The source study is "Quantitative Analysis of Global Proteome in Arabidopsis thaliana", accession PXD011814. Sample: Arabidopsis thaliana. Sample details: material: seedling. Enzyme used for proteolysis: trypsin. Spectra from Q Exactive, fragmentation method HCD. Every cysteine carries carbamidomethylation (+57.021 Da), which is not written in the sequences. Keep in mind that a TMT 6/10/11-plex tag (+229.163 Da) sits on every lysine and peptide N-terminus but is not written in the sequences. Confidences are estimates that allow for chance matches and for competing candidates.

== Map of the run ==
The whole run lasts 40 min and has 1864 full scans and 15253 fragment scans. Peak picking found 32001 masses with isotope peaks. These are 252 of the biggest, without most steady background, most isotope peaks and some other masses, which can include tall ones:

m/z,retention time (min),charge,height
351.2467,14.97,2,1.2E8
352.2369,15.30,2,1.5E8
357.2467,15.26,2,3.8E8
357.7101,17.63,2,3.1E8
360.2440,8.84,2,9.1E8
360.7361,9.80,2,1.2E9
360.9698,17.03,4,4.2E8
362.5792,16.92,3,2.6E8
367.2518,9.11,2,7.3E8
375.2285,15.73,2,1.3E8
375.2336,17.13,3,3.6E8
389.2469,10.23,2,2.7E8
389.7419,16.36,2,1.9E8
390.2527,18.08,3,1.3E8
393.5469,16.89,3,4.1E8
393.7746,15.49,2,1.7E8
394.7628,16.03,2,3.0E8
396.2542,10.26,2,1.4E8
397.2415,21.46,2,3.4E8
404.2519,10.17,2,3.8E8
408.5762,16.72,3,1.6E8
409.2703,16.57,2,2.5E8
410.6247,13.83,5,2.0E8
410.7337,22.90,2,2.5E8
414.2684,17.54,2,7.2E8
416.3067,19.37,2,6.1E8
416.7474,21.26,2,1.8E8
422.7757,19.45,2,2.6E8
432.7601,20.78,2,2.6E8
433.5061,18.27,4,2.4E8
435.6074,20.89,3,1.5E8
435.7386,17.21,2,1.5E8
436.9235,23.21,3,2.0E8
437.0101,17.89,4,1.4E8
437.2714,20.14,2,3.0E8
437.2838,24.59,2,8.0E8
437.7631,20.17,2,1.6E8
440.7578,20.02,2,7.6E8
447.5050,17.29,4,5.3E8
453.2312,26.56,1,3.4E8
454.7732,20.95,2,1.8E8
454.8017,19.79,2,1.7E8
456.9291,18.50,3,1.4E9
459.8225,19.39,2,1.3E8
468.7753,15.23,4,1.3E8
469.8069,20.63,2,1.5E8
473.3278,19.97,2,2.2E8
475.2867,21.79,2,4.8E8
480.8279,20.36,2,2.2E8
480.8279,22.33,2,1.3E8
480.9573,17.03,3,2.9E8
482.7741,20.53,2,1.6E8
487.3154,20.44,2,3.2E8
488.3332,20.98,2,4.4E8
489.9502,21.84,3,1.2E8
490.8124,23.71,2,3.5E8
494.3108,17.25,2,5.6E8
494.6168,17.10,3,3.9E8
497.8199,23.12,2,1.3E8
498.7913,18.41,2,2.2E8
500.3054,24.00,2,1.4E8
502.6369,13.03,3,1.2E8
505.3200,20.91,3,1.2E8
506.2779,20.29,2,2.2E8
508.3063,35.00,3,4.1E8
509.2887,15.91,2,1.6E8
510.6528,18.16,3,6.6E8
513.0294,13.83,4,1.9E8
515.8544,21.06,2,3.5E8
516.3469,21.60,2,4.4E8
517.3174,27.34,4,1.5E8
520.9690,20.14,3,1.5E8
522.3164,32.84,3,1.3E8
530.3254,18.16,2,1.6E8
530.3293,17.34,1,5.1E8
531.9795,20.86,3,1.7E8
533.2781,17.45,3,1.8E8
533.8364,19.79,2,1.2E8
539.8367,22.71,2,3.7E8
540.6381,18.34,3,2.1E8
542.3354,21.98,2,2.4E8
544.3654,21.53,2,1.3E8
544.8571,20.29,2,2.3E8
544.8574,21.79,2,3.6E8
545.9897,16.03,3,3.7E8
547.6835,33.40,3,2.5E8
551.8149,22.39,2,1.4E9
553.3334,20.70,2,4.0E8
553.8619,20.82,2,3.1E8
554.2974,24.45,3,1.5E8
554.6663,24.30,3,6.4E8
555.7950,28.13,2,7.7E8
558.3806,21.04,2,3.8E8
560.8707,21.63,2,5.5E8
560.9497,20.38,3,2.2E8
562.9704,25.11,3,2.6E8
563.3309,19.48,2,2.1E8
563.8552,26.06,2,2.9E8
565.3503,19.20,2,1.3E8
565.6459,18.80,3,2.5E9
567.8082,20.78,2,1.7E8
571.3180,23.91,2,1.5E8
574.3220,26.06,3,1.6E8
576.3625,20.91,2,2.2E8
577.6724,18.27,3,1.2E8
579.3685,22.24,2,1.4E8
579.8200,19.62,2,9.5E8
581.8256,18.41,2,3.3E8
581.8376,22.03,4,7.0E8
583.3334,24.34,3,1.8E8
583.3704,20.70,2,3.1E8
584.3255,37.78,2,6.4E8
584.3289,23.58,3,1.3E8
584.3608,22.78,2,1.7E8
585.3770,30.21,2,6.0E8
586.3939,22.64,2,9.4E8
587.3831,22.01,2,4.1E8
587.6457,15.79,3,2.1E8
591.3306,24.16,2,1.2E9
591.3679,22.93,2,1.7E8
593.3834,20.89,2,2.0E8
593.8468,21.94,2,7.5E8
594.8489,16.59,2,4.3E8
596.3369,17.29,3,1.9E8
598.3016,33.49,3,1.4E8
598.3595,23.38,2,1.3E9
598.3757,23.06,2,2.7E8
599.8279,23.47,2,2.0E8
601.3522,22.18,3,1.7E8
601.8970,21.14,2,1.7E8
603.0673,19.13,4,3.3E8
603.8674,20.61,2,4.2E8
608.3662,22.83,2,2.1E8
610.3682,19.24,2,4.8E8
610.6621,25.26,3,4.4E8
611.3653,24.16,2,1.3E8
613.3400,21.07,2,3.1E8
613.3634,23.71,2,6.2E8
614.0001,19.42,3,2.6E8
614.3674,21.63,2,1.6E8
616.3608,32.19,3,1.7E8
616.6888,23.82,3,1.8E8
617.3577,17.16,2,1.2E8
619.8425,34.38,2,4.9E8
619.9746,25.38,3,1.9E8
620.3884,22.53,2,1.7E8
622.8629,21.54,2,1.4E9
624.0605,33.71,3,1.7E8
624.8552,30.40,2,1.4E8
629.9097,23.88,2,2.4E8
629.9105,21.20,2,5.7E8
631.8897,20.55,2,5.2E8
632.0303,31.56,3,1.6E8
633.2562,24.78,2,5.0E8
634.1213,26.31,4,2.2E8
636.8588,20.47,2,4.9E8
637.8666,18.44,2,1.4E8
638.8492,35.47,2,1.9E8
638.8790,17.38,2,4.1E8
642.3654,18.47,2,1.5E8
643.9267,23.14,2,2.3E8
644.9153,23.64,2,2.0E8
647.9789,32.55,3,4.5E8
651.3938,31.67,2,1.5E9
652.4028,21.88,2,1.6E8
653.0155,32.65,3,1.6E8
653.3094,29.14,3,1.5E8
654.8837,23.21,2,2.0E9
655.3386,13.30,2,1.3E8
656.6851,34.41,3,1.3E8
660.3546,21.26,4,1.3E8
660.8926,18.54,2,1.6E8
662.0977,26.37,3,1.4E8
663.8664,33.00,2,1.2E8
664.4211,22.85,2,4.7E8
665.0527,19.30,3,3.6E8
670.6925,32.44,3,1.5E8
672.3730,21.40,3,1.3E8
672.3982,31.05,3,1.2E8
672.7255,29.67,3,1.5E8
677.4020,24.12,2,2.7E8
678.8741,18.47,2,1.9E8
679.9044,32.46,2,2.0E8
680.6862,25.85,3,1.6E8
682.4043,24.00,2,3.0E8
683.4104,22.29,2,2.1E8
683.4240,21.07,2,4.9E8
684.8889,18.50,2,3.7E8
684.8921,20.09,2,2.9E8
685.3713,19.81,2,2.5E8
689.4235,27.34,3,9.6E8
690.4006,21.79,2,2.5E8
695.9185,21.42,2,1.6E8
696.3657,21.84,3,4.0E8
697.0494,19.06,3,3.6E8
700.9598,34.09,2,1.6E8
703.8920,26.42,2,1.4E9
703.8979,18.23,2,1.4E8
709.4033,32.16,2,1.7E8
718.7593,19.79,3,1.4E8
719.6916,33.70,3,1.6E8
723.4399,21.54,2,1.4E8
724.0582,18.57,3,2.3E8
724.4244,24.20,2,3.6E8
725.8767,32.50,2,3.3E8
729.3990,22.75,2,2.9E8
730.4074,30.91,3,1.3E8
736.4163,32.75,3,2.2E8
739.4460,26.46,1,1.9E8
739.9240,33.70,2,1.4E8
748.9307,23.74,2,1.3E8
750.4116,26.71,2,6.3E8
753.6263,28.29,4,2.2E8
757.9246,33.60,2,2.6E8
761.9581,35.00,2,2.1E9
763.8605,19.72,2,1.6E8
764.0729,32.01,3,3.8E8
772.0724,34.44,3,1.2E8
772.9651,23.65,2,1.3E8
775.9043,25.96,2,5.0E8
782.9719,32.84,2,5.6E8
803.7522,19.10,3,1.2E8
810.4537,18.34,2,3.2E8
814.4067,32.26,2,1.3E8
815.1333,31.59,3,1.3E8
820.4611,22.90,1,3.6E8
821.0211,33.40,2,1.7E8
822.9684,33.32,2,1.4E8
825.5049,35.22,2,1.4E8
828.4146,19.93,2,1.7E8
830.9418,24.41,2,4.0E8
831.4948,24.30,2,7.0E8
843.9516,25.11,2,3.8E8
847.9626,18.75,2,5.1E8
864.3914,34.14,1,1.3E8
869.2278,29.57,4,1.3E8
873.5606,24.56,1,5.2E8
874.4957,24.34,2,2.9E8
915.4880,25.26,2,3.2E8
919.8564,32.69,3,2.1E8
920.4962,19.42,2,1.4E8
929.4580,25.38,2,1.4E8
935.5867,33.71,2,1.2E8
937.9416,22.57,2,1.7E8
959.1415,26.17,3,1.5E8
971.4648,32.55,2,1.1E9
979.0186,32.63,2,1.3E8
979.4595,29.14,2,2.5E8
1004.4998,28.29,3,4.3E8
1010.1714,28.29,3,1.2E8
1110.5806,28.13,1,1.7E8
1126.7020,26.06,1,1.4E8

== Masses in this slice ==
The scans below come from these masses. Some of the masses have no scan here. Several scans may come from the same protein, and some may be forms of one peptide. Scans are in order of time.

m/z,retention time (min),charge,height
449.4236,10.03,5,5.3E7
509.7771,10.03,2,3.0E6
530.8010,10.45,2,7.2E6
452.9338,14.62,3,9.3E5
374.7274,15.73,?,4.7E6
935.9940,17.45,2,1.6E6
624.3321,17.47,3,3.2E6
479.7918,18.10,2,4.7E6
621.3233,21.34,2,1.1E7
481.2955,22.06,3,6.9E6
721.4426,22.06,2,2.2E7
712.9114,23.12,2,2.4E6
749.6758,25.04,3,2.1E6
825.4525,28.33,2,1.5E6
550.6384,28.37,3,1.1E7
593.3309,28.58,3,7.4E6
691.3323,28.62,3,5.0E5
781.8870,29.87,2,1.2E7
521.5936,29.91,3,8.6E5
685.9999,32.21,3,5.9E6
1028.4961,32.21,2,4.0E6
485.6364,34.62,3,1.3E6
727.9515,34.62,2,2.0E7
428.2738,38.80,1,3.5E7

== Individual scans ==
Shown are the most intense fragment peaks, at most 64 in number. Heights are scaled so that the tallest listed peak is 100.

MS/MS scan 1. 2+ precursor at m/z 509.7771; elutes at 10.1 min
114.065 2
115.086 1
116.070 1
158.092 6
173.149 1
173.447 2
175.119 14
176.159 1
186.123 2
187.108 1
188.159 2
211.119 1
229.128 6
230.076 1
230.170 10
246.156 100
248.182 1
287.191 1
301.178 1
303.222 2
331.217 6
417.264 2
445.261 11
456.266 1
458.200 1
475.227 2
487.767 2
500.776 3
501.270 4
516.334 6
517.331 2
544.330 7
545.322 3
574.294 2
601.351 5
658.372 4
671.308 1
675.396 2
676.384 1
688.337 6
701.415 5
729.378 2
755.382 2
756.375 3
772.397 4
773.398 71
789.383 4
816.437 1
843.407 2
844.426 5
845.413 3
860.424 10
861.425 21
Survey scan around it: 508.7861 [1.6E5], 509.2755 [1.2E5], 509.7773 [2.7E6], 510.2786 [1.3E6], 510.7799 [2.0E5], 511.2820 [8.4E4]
Potential peptides:
* TNVGGDAR (firm)
What each peak is: 246.16 y2, 773.40 b6, 175.12 y1, 445.26 b2, 230.17 tag ion, 544.33 b3, 229.13 y2-NH3, 516.33 a3, 158.09 y1-NH3, 331.22 b1, 688.34 y7, 601.35 b4, 658.37 b5, 500.78 parent-H2O++, 756.38 b6-NH3, 574.29 y6, 303.22 a1, 475.23 y5, 755.38 b6-H2O, 417.26 a2, 458.20 y5-NH3, 230.08 internal-GGD, 671.31 y7-NH3

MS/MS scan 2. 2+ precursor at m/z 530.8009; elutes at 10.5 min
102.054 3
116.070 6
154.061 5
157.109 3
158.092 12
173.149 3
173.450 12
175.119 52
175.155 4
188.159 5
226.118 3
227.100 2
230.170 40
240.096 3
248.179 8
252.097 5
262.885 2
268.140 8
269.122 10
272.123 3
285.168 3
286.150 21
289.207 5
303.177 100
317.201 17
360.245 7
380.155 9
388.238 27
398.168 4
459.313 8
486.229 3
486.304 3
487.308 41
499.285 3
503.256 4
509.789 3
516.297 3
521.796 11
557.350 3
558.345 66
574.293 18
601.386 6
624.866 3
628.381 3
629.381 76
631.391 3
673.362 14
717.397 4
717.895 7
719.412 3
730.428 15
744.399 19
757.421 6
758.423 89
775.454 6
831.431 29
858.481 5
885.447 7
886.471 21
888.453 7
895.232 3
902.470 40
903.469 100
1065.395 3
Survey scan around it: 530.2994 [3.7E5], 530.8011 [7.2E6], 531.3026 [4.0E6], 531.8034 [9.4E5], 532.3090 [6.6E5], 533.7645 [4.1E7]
Potential peptides:
* SAVAAEQR (firm)
What each peak is: 303.18 y2, 758.42 b6, 629.38 b5, 558.35 b4, 175.12 y1, 487.31 b3, 230.17 tag ion, 388.24 b2, 286.15 y2-NH3, 744.40 y7, 574.29 y5, 317.20 b1, 730.43 a6, 673.36 y6, 158.09 y1-NH3, 521.80 parent-H2O++, 459.31 a3, 360.25 a2, 601.39 a5, 289.21 a1, 503.26 y4, 285.17 y2-H2O, 272.12 internal-AAE, 486.23 y4-NH3, 102.05 imm E, 157.11 y1-H2O

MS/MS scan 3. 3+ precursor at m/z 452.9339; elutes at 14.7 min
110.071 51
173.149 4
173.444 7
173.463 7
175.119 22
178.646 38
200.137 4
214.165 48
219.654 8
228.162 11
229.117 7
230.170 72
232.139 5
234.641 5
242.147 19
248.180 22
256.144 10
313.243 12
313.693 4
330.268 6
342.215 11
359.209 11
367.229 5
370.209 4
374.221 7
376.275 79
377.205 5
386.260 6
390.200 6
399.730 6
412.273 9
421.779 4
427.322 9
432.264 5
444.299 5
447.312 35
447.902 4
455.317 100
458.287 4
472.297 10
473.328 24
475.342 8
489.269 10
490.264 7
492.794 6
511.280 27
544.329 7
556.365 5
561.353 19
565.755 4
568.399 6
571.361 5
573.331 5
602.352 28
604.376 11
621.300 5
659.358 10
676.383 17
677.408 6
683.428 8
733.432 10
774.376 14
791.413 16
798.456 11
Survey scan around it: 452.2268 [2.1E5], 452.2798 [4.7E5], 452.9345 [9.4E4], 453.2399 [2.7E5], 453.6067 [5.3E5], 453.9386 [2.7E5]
Potential peptides:
* GSHLEEVK (firm)
What each peak is: 376.28 y1, 230.17 tag ion, 110.07 imm H, 511.28 b3, 604.38 y3, 256.14 b3++, 733.43 y4, 475.34 y2, 374.22 b2, 377.21 b5++

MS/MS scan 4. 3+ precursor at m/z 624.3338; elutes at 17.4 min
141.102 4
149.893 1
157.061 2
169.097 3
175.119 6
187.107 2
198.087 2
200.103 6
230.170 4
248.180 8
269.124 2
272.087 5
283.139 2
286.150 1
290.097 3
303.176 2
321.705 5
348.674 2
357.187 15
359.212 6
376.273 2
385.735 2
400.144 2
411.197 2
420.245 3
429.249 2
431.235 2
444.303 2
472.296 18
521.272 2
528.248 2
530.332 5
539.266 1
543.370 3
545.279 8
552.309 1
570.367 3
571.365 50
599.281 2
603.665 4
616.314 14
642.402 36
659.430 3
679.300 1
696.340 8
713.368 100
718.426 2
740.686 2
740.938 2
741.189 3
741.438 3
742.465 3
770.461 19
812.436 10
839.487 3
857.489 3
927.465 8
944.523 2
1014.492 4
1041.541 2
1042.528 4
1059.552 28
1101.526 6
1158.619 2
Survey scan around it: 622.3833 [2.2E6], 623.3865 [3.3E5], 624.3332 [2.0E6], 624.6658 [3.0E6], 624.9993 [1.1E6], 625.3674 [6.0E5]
Potential peptides:
* ELVAQSSDVPANQQR (firm)
What each peak is: 713.37 y6, 571.37 b3, 642.40 b4, 1059.55 b8, 770.46 b5, 472.30 b2, 357.19 y6++, 616.31 y5, 812.44 y7, 545.28 y4, 927.47 y8, 696.34 y6-NH3, 200.10 internal-AQ, 359.21 b1, 1101.53 y10, 175.12 y1, 272.09 internal-SSD-H2O, 1014.49 y9, 230.17 tag ion, 141.10 internal-PA-CO, 1042.53 b8-NH3, 543.37 a3, 857.49 b6, 290.10 internal-SSD, 742.47 a5, 169.10 internal-PA, 839.49 b6-H2O, 283.14 internal-PAN, 1041.54 b8-H2O, 431.24 y3, 1158.62 b9, 444.30 a2, 411.20 internal-PANQ, 303.18 y2, 348.67 y6-NH3++, 944.52 b7, 528.25 y4-NH3, 286.15 y2-NH3

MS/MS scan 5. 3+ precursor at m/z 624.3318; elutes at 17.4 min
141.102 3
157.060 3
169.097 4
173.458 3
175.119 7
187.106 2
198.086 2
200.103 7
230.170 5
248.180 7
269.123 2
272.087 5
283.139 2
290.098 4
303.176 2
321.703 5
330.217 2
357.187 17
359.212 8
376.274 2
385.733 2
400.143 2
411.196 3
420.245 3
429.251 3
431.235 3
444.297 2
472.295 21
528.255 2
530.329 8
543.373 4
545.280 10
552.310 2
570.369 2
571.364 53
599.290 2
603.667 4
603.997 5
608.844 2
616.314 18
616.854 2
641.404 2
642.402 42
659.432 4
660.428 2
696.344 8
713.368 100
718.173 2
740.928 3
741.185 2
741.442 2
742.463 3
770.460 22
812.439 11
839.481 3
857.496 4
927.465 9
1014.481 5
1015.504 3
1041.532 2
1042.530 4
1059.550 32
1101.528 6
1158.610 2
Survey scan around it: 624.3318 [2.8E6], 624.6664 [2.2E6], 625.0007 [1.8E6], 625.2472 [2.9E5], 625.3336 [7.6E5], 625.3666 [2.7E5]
Same precursor as scan 4 and at about the same time. Recurring here: that scan's y3, y4, y5, y6, y6++, y7, y8 and y10.
Potential peptides:
* ELVAQSSDVPANQQR (firm)
What each peak is: 713.37 y6, 571.36 b3, 642.40 b4, 1059.55 b8, 770.46 b5, 472.30 b2, 616.31 y5, 357.19 y6++, 812.44 y7, 545.28 y4, 927.47 y8, 696.34 y6-NH3, 359.21 b1, 200.10 internal-AQ, 175.12 y1, 1101.53 y10, 230.17 tag ion, 272.09 internal-SSD-H2O, 290.10 internal-SSD, 857.50 b6, 1042.53 b8-NH3, 543.37 a3, 169.10 internal-PA, 141.10 internal-PA-CO, 411.20 internal-PANQ, 742.46 a5, 431.24 y3, 839.48 b6-H2O, 444.30 a2, 1041.53 b8-H2O, 528.26 y4-NH3, 1158.61 b9, 283.14 internal-PAN, 599.29 y5-NH3, 303.18 y2

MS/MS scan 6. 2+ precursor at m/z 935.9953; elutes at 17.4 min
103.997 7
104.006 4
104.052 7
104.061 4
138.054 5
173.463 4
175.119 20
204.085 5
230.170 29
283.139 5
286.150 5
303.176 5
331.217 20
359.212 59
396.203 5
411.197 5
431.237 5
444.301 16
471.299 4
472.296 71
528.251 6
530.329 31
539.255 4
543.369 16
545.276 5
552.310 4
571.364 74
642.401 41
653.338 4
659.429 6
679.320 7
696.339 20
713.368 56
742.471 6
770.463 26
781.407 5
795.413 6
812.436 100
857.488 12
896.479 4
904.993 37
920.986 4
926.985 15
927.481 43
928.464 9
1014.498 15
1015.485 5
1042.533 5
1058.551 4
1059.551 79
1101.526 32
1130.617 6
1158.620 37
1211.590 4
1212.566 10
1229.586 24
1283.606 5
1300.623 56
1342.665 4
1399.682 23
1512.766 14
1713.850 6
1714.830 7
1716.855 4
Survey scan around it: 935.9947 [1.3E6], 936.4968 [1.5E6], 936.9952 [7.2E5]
The same neutral mass as scan 5, at another charge and at about the same time. Recurring here: that scan's b9, y1, y2, y3, y4, y6, y7 and y10.
Potential peptides:
* ELVAQSSDVPANQQR (firm)
What each peak is: 812.44 y7, 1059.55 b8, 571.36 b3, 472.30 b2, 359.21 b1, 1300.62 y12, 713.37 y6, 642.40 b4, 1158.62 b9, 1101.53 y10, 230.17 tag ion, 770.46 b5, 1229.59 y11, 1399.68 y13, 175.12 y1, 696.34 y6-NH3, 331.22 a1, 543.37 a3, 444.30 a2, 926.99 parent-H2O++, 1014.50 y9, 1512.77 y14, 857.49 b6, 1212.57 y11-NH3, 1130.62 a9, 795.41 y7-NH3, 528.25 y4-NH3, 283.14 internal-PAN, 1042.53 b8-NH3, 411.20 internal-PANQ, 431.24 y3, 545.28 y4, 1283.61 y12-NH3, 303.18 y2, 286.15 y2-NH3, 539.26 internal-PANQQ

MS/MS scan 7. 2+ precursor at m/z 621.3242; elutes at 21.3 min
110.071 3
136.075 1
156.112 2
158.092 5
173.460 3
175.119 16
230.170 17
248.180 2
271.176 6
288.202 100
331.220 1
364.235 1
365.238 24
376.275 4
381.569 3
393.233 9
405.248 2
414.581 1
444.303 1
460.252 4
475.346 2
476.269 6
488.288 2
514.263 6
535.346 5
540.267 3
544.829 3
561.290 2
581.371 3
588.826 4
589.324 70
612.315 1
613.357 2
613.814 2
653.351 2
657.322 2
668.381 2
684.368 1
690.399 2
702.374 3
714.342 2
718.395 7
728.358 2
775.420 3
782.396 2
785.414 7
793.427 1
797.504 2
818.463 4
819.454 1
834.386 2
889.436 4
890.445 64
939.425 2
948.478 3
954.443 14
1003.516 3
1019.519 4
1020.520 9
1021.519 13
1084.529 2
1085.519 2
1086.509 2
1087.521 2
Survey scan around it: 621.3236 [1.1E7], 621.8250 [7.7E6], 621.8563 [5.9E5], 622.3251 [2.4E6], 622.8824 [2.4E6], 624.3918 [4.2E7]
Potential peptides:
* YM(+15.99)IEGDLR (firm)
What each peak is: 288.20 y2, 589.32 parent-CH4SO++, 890.45 b6-CH4SO, 365.24 a1, 230.17 tag ion, 175.12 y1, 954.44 b6, 393.23 b1, 785.41 y7-CH4SO, 718.40 b4-CH4SO, 476.27 b2-CH4SO, 271.18 y2-NH3, 158.09 y1-NH3, 460.25 y4, 540.27 b2, 775.42 b5-CH4SO, 702.37 y6, 782.40 b4, 653.35 b3, 684.37 y6-H2O, 612.32 parent-H2O++, 136.08 imm Y

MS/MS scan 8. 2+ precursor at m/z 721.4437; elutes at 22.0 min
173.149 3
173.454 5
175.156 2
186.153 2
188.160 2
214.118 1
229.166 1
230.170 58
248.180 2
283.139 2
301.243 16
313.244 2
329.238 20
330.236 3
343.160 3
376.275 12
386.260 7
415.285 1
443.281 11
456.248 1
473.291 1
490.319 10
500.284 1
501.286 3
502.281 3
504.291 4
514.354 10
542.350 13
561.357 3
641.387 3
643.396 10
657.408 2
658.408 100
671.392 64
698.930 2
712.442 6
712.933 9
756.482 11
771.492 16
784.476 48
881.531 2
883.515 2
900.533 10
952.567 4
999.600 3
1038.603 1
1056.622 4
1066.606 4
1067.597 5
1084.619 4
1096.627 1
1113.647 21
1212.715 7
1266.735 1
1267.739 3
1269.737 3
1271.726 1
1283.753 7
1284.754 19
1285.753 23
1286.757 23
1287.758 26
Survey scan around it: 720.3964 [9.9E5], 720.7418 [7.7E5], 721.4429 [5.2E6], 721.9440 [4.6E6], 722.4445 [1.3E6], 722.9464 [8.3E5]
Potential peptides:
* VGGVEIPANK (firm)
What each peak is: 658.41 y4, 671.39 b5, 230.17 tag ion, 784.48 b6, 1113.65 y9, 329.24 b1, 301.24 a1, 771.49 y5, 542.35 b4, 376.28 y1, 756.48 a6, 443.28 b3, 900.53 y6, 490.32 y2, 514.35 a4, 643.40 a5, 712.93 parent-NH3++, 386.26 b2, 712.44 parent-H2O++, 1056.62 y8, 1066.61 b9, 952.57 b8, 999.60 y7, 561.36 y3, 343.16 internal-GGVE, 641.39 y4-NH3, 881.53 b7, 283.14 internal-PAN, 883.52 y6-NH3, 415.29 a3, 214.12 internal-GGV, 473.29 y2-NH3, 1096.63 y9-NH3

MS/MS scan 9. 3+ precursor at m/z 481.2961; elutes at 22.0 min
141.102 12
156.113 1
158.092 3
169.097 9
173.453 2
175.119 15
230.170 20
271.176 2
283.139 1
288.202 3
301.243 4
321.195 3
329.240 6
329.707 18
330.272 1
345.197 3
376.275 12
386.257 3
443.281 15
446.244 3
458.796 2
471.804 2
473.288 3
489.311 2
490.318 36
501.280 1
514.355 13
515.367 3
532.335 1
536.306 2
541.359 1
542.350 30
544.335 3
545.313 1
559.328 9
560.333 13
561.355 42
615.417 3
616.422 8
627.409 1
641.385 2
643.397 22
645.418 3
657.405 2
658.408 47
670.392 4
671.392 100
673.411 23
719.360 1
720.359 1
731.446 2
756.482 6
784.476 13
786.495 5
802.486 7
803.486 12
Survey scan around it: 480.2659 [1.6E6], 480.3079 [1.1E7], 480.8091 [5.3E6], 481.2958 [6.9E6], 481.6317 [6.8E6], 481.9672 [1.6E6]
The same neutral mass as scan 8, in a different charge state and at about the same time. Recurring here: scan 8's b3, b4, b5, b6, y1, y2, y3 and y4.
Potential peptides:
* VGGVEIPANK (firm)
What each peak is: 671.39 b5, 658.41 y4, 561.36 y3, 490.32 y2, 542.35 b4, 643.40 a5, 230.17 tag ion, 329.71 y4++, 443.28 b3, 514.36 a4, 784.48 b6, 376.28 y1, 141.10 internal-PA-CO, 169.10 internal-PA, 756.48 a6, 329.24 b1, 301.24 a1, 386.26 b2, 473.29 y2-NH3, 321.20 y4-NH3++, 641.39 y4-NH3, 283.14 internal-PAN

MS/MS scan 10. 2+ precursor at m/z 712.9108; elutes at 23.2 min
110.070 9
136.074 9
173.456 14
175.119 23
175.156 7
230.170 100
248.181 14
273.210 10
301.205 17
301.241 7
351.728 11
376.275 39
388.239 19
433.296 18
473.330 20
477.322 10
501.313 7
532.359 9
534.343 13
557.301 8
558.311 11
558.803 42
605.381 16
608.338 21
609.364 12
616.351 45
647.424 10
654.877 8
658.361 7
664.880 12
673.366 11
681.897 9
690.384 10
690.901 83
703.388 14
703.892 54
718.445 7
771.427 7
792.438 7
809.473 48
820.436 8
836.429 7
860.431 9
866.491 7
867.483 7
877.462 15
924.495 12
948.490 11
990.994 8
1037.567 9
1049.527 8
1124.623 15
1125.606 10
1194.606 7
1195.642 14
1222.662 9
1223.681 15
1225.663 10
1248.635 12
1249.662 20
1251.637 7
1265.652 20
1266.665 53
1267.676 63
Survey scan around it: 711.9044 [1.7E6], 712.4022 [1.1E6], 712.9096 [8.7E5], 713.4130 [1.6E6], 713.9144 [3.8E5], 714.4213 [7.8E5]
Potential peptides:
* ASIDGFGATK (firm)
What each peak is: 230.17 tag ion, 809.47 y6, 616.35 b4, 376.28 y1, 473.33 a3, 388.24 b2, 301.21 b1, 605.38 y4, 1124.62 y9, 877.46 b7, 924.50 y7, 948.49 b8, 673.37 b5, 273.21 a1, 477.32 y2, 1037.57 y8, 1049.53 b9, 820.44 b6, 792.44 y6-NH3

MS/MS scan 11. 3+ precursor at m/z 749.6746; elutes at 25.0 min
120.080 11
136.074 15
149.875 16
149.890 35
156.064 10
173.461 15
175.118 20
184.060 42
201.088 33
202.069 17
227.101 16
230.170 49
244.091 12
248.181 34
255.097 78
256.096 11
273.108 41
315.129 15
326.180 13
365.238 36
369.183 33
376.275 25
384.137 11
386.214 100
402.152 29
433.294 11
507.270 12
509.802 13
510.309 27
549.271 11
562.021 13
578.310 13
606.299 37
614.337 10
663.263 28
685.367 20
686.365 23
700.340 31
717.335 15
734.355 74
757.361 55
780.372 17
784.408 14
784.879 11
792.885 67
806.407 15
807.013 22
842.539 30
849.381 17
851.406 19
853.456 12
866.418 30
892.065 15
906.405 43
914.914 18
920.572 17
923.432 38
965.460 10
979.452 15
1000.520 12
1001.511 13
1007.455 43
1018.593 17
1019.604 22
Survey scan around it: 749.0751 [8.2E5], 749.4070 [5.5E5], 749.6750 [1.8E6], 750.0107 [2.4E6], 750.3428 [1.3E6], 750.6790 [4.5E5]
Potential peptides: unassigned

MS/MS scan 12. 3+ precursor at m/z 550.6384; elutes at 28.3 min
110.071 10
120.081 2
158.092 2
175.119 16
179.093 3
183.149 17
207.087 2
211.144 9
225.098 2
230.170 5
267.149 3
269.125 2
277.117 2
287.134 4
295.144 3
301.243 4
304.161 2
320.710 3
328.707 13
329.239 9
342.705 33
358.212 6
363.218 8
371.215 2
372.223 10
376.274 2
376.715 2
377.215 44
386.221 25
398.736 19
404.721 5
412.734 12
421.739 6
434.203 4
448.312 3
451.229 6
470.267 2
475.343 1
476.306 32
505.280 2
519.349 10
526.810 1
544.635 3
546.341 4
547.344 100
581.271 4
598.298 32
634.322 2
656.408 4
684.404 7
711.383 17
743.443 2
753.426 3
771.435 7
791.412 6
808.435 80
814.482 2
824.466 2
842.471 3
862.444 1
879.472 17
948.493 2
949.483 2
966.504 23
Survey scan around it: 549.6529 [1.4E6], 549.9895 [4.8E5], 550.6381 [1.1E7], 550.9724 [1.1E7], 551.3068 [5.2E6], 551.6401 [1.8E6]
Potential peptides:
* VFAHSAPIFFER (firm)
What each peak is: 547.34 b3, 808.44 y6, 377.22 b5-H2O++, 342.71 b4++, 598.30 y4, 476.31 b2, 386.22 b5++, 966.50 y8, 711.38 y5, 879.47 y7, 183.15 internal-PI-CO, 175.12 y1, 412.73 b6-H2O++, 519.35 a3, 110.07 imm H, 329.24 b1, 211.14 internal-PI, 771.44 b5, 684.40 b4, 791.41 y6-NH3, 358.21 internal-PIF, 451.23 y3, 421.74 b6++, 230.17 tag ion, 404.72 y6++, 301.24 a1, 581.27 y4-NH3, 434.20 y3-NH3, 656.41 a4, 287.13 y2-NH3, 544.64 parent-H2O+++, 842.47 b6, 267.15 internal-FF-CO, 753.43 b5-H2O, 448.31 a2, 295.14 internal-FF, 120.08 imm F, 277.12 internal-FE, 207.09 internal-HS-H2O, 824.47 b6-H2O, 743.44 a5, 225.10 internal-HS, 304.16 y2, 470.27 b7++, 948.49 y8-H2O, 158.09 y1-NH3, 505.28 internal-PIFF, 634.32 internal-PIFFE, 814.48 a6, 949.48 y8-NH3, 862.44 y7-NH3, 526.81 b8++

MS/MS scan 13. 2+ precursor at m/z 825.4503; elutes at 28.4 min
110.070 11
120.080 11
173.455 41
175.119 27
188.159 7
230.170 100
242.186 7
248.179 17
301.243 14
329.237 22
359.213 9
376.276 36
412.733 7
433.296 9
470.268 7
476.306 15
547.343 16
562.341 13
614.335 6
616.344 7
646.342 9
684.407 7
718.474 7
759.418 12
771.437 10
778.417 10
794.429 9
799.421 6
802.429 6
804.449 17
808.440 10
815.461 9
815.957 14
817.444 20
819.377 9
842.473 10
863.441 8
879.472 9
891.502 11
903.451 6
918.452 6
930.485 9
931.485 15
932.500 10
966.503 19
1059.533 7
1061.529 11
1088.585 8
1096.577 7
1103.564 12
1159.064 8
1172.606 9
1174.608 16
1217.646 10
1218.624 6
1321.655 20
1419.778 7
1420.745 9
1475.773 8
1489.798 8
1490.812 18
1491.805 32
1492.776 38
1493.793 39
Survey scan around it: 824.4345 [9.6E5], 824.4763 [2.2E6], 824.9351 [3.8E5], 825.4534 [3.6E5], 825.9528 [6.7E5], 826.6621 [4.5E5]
Same neutral mass as scan 12, at another charge and at about the same time. The peaks in common include scan 12's b4, b5, b6, b7++, y1, y6, y7 and y8.
Potential peptides:
* VFAHSAPIFFER (firm)
What each peak is: 230.17 tag ion, 175.12 y1, 329.24 b1, 1321.66 y11, 966.50 y8, 547.34 b3, 1174.61 y10, 476.31 b2, 301.24 a1, 1103.56 y9, 120.08 imm F, 110.07 imm H, 808.44 y6, 771.44 b5, 842.47 b6, 879.47 y7, 1475.77 b11, 470.27 b7++, 684.41 b4, 412.73 b6-H2O++

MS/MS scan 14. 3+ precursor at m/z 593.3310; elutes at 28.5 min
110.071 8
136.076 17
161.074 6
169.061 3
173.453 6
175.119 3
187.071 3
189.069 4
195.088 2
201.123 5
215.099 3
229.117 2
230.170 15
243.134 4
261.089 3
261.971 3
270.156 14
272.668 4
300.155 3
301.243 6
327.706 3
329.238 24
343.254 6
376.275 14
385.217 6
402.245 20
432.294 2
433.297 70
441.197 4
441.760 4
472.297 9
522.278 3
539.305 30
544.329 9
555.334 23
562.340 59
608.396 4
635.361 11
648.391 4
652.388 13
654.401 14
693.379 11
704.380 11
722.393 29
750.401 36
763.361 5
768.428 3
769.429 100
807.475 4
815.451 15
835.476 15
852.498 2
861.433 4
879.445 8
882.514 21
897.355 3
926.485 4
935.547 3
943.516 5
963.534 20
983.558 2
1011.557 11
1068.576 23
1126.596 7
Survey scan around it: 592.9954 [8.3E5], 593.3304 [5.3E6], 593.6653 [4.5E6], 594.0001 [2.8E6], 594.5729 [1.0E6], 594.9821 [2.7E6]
Potential peptides:
* IEYSLQYIHGIGR (firm)
What each peak is: 539.31 y5, 722.39 b4, 402.25 y4, 963.53 b6, 136.08 imm Y, 230.17 tag ion, 835.48 b5, 815.45 y7, 270.16 y5++, 652.39 y6, 635.36 b3, 704.38 b4-H2O, 472.30 b2, 110.07 imm H, 1126.60 b7, 343.25 b1, 385.22 y4-NH3, 943.52 y8, 926.49 y8-NH3, 522.28 y5-NH3, 175.12 y1

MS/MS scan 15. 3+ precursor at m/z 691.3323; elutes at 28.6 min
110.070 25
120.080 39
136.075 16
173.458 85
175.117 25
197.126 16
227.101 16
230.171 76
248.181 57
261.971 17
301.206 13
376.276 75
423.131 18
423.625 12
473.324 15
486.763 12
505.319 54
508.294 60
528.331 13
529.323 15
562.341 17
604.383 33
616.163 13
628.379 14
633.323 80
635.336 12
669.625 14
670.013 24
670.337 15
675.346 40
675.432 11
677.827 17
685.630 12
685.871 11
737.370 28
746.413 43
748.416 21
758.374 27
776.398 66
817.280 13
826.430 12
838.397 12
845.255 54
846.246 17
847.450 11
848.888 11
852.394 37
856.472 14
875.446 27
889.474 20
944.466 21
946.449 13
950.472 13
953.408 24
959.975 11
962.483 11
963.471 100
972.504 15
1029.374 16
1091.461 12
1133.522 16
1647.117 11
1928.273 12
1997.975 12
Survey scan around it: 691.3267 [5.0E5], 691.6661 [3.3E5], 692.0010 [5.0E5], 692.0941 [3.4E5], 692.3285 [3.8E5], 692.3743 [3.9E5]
Potential peptides:
* AMSNIESM(+15.99)PEGFNMLR (firm)
What each peak is: 963.47 y8, 633.32 b4, 230.17 tag ion, 746.41 b5, 120.08 imm F, 737.37 y6, 875.45 b6, 175.12 y1, 944.47 b7-H2O, 301.21 b1, 946.45 y8-NH3, 962.48 b7, 847.45 a6

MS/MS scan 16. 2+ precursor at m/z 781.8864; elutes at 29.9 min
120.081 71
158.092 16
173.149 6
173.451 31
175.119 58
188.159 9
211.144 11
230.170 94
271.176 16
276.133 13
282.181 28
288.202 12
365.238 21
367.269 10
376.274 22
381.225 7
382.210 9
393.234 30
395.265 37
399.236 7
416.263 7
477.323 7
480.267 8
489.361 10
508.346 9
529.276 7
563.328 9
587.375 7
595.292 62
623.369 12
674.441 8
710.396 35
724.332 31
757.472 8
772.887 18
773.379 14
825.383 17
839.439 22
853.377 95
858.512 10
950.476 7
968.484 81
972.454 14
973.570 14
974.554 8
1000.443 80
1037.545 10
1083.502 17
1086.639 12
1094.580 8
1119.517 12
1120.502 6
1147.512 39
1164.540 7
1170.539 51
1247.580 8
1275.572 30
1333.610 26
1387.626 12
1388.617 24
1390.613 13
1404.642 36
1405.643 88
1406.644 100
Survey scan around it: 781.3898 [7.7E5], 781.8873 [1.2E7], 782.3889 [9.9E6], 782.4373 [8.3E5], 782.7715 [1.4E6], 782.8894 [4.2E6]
Potential peptides:
* YSDEEFFQIR (firm)
What each peak is: 853.38 b5, 230.17 tag ion, 968.48 y7, 1000.44 b6, 120.08 imm F, 595.29 b3, 175.12 y1, 1170.54 y9, 1147.51 b7, 710.40 y5, 724.33 b4, 1275.57 b8, 393.23 b1, 839.44 y6, 365.24 a1, 772.89 parent-H2O++, 1083.50 y8, 825.38 a5, 271.18 y2-NH3, 158.09 y1-NH3, 773.38 parent-NH3++, 972.45 a6, 276.13 internal-FQ, 288.20 y2, 1119.52 a7, 563.33 y4, 480.27 b2, 1247.58 a8, 950.48 y7-H2O, 399.24 y3-NH3, 416.26 y3

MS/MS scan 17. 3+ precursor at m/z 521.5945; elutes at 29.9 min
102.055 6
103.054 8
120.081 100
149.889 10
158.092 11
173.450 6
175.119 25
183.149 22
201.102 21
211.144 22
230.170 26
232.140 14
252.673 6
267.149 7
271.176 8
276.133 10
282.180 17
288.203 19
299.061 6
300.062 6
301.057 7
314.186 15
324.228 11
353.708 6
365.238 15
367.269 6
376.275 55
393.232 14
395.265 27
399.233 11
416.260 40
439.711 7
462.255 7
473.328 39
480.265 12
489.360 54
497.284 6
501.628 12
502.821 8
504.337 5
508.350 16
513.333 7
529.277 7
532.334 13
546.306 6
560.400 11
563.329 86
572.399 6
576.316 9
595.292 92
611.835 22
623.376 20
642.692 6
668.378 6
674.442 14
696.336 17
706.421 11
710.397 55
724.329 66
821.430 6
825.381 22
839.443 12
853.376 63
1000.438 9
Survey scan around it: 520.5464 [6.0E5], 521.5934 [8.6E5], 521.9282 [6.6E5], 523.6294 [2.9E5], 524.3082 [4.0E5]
The same neutral mass as scan 16, at another charge and at about the same time. The peaks in common include that scan's b5, b6, y1, y2, y3, y4, y5 and y6.
Potential peptides:
* YSDEEFFQIR (firm)
What each peak is: 120.08 imm F, 595.29 b3, 563.33 y4, 724.33 b4, 853.38 b5, 710.40 y5, 416.26 y3, 230.17 tag ion, 175.12 y1, 825.38 a5, 288.20 y2, 696.34 a4, 365.24 a1, 393.23 b1, 480.27 b2, 839.44 y6, 399.23 y3-NH3, 158.09 y1-NH3, 276.13 internal-FQ, 1000.44 b6, 271.18 y2-NH3, 462.26 b2-H2O, 546.31 y4-NH3, 102.06 imm E, 821.43 y6-H2O

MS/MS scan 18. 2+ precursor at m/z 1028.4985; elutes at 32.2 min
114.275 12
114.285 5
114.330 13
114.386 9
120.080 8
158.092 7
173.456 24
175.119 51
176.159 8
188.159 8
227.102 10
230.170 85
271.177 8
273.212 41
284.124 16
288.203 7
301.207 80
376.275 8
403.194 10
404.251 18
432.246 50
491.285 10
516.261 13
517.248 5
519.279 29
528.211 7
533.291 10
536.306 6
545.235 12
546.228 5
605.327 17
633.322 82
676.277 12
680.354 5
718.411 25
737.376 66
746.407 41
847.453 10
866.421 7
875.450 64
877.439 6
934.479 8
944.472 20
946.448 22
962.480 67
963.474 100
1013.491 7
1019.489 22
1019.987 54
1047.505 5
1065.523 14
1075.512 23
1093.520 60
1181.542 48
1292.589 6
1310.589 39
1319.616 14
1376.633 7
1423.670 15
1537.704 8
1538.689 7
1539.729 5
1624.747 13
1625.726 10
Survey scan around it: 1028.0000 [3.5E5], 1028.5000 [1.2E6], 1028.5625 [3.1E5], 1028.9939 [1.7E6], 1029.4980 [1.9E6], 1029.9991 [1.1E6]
Relative to scan 15, this peptide measures about 15.99 Da lighter. The peaks in common include scan 15's b1, b4, b5, b6, b7, y1, y6 and y8.
Potential peptides:
* AMSNIESMPEGFNMLR (firm)
What each peak is: 963.47 y8, 230.17 tag ion, 633.32 b4, 301.21 b1, 962.48 b7, 737.38 y6, 875.45 b6, 1093.52 b8, 1019.99 parent-NH3++, 175.12 y1, 432.25 b2, 1181.54 y10, 746.41 b5, 273.21 a1, 1310.59 y11, 519.28 b3, 718.41 a5, 1075.51 b8-H2O, 946.45 y8-NH3, 1019.49 parent-H2O++, 944.47 b7-H2O, 404.25 a2, 605.33 a4, 284.12 internal-PEG, 1423.67 y12, 1319.62 b10, 1065.52 a8, 1624.75 y14, 516.26 y4-NH3, 676.28 internal-PEGFNM, 545.24 internal-PEGFN, 847.45 a6, 491.29 a3, 227.10 internal-PE, 533.29 y4, 1537.70 y13, 120.08 imm F, 934.48 a7, 271.18 y2-NH3, 1376.63 b11, 158.09 y1-NH3, 288.20 y2, 866.42 y7, 680.35 y5

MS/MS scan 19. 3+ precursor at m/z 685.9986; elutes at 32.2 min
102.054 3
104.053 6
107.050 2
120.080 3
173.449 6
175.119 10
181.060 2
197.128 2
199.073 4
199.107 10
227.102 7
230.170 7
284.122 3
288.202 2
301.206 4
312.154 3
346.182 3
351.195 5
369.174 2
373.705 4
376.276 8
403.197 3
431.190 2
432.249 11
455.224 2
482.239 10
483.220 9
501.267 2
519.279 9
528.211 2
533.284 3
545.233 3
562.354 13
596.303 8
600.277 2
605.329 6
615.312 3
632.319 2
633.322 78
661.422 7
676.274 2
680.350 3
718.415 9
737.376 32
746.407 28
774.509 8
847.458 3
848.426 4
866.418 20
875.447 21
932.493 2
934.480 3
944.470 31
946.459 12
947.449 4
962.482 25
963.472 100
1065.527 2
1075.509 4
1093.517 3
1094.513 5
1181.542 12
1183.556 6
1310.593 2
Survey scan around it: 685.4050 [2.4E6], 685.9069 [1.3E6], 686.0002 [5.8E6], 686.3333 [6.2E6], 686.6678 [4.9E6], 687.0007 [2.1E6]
The same neutral mass as scan 18, in a different charge state and at about the same time. Shared peaks include that scan's y2, y4, y5, y6, y7, y8, y10 and y11.
Potential peptides:
* AMSNIESMPEGFNMLR (firm)
What each peak is: 963.47 y8, 633.32 b4, 737.38 y6, 944.47 b7-H2O, 746.41 b5, 962.48 b7, 875.45 b6, 866.42 y7, 1181.54 y10, 432.25 b2, 482.24 y8++, 175.12 y1, 199.11 internal-PE-CO, 519.28 b3, 718.42 a5, 230.17 tag ion, 227.10 internal-PE, 104.05 imm M, 605.33 a4, 1094.51 y9, 301.21 b1, 1075.51 b8-H2O, 680.35 y5, 934.48 a7, 1093.52 b8, 615.31 b4-H2O, 545.23 internal-PEGFN, 847.46 a6, 284.12 internal-PEG, 533.28 y4, 120.08 imm F, 102.05 imm E, 1310.59 y11, 676.27 internal-PEGFNM, 288.20 y2, 1065.53 a8, 501.27 b3-H2O, 431.19 internal-PEGF

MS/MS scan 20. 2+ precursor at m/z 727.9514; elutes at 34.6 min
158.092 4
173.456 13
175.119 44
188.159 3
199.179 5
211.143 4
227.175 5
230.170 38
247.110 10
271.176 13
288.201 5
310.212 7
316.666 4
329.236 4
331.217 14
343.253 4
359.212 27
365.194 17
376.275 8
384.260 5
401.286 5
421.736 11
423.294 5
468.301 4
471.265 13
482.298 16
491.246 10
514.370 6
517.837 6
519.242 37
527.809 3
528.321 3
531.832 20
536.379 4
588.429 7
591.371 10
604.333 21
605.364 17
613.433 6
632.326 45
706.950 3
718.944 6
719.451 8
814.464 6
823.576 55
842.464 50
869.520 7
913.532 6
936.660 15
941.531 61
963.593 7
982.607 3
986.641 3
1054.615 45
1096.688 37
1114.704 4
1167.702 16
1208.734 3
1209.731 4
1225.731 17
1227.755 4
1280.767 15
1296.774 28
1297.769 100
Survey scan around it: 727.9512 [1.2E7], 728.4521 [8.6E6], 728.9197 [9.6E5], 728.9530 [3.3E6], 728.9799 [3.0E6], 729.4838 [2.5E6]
Potential peptides:
* ECLPLVLIIR (firm)
What each peak is: 941.53 b6, 823.58 y7, 842.46 b5, 1054.62 b7, 632.33 b3, 175.12 y1, 230.17 tag ion, 1096.69 y9, 519.24 b2, 359.21 b1, 604.33 a3, 1167.70 b8, 936.66 y8, 331.22 a1, 271.18 y2-NH3, 491.25 a2, 719.45 parent-H2O++ isotope, 310.21 internal-PLV, 814.46 a5, 613.43 y5, 913.53 a6, 514.37 y4, 718.94 parent-H2O++, 401.29 y3, 288.20 y2, 423.29 internal-LPLV, 227.18 internal-LI, 384.26 y3-NH3, 199.18 internal-LI-CO, 158.09 y1-NH3, 536.38 internal-PLVLI, 211.14 internal-LP

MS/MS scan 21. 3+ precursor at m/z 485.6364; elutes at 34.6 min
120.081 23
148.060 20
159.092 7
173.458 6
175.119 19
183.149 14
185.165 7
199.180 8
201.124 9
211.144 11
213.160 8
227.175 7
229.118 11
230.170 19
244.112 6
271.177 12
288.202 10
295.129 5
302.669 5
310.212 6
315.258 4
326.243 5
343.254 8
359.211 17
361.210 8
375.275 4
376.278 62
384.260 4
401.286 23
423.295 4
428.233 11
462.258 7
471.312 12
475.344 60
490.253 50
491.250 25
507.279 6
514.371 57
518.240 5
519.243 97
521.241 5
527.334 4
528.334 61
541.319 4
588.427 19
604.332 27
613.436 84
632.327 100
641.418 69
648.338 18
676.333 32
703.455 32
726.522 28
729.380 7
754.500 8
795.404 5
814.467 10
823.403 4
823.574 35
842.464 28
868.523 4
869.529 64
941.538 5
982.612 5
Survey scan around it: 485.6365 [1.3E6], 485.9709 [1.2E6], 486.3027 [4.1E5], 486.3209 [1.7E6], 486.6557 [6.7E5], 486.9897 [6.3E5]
Same neutral mass as scan 20, in a different charge state and at about the same time. The peaks in common include scan 20's b5, b6, y1, y2, y3, y4, y5 and y7.
Potential peptides:
* ECLPLVLIIR (firm)
What each peak is: 632.33 b3, 519.24 b2, 613.44 y5, 514.37 y4, 823.57 y7, 726.52 y6, 842.46 b5, 604.33 a3, 491.25 a2, 401.29 y3, 230.17 tag ion, 175.12 y1, 359.21 b1, 183.15 internal-LP-CO, 271.18 y2-NH3, 211.14 internal-LP, 288.20 y2, 814.47 a5, 213.16 internal-LV, 199.18 internal-LI-CO, 227.18 internal-LI, 729.38 b4, 185.17 internal-LV-CO, 310.21 internal-PLV, 326.24 internal-LVL, 941.54 b6, 384.26 y3-NH3, 423.30 internal-LPLV

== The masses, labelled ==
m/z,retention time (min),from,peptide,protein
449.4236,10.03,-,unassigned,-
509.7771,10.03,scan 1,TNVGGDAR,DSK2B
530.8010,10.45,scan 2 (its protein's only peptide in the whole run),SAVAAEQR,PHOT1 (rests on one peptide)
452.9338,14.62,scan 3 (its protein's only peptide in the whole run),GSHLEEVK,PAL3 (rests on one peptide)
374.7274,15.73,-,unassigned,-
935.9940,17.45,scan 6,ELVAQSSDVPANQQR,DSK2B
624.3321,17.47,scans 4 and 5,ELVAQSSDVPANQQR,DSK2B
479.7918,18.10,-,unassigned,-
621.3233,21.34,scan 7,YM(+15.99)IEGDLR,RPS13
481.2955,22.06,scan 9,VGGVEIPANK,RPS13
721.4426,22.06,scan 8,VGGVEIPANK,RPS13
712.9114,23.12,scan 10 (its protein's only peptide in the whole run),ASIDGFGATK,hypothetical protein (A0A7G2DXA1) (rests on one peptide)
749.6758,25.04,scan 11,unassigned,-
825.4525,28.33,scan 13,VFAHSAPIFFER,Uncharacterized protein (F4JKZ9)
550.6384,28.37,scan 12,VFAHSAPIFFER,Uncharacterized protein (F4JKZ9)
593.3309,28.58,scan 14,IEYSLQYIHGIGR,RPS13
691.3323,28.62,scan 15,AMSNIESM(+15.99)PEGFNMLR,DSK2B (or a close relative)
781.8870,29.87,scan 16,YSDEEFFQIR,Uncharacterized protein (F4JKZ9)
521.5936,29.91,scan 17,YSDEEFFQIR,Uncharacterized protein (F4JKZ9)
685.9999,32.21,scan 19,AMSNIESMPEGFNMLR,DSK2B (or a close relative)
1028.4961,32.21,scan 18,AMSNIESMPEGFNMLR,DSK2B (or a close relative)
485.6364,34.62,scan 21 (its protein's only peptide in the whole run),ECLPLVLIIR,RPS4A (or a close relative) (rests on one peptide)
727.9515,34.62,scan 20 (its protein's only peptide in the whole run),ECLPLVLIIR,RPS4A (or a close relative) (rests on one peptide)
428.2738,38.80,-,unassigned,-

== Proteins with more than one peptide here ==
- Scans 1, 4, 5, 6, 15, 18 and 19: 3 peptides of Ubiquitin domain-containing protein DSK2b (DSK2B, Q9SII8). These scans cover residues 45-59, 243-258 and 340-347 of its 551 residues. 1 of the peptides could also come from a close relative.
- Scans 7, 8, 9 and 14: 3 peptides of Small ribosomal subunit protein uS13c (RPS13, P42732). These scans cover residues 50-59, 61-73 and 108-115 of its 169 residues.
- Scans 12, 13, 16 and 17: 2 peptides of Uncharacterized protein (DL4070W, F4JKZ9). These scans cover residues 110-121 and 191-200 of its 289 residues.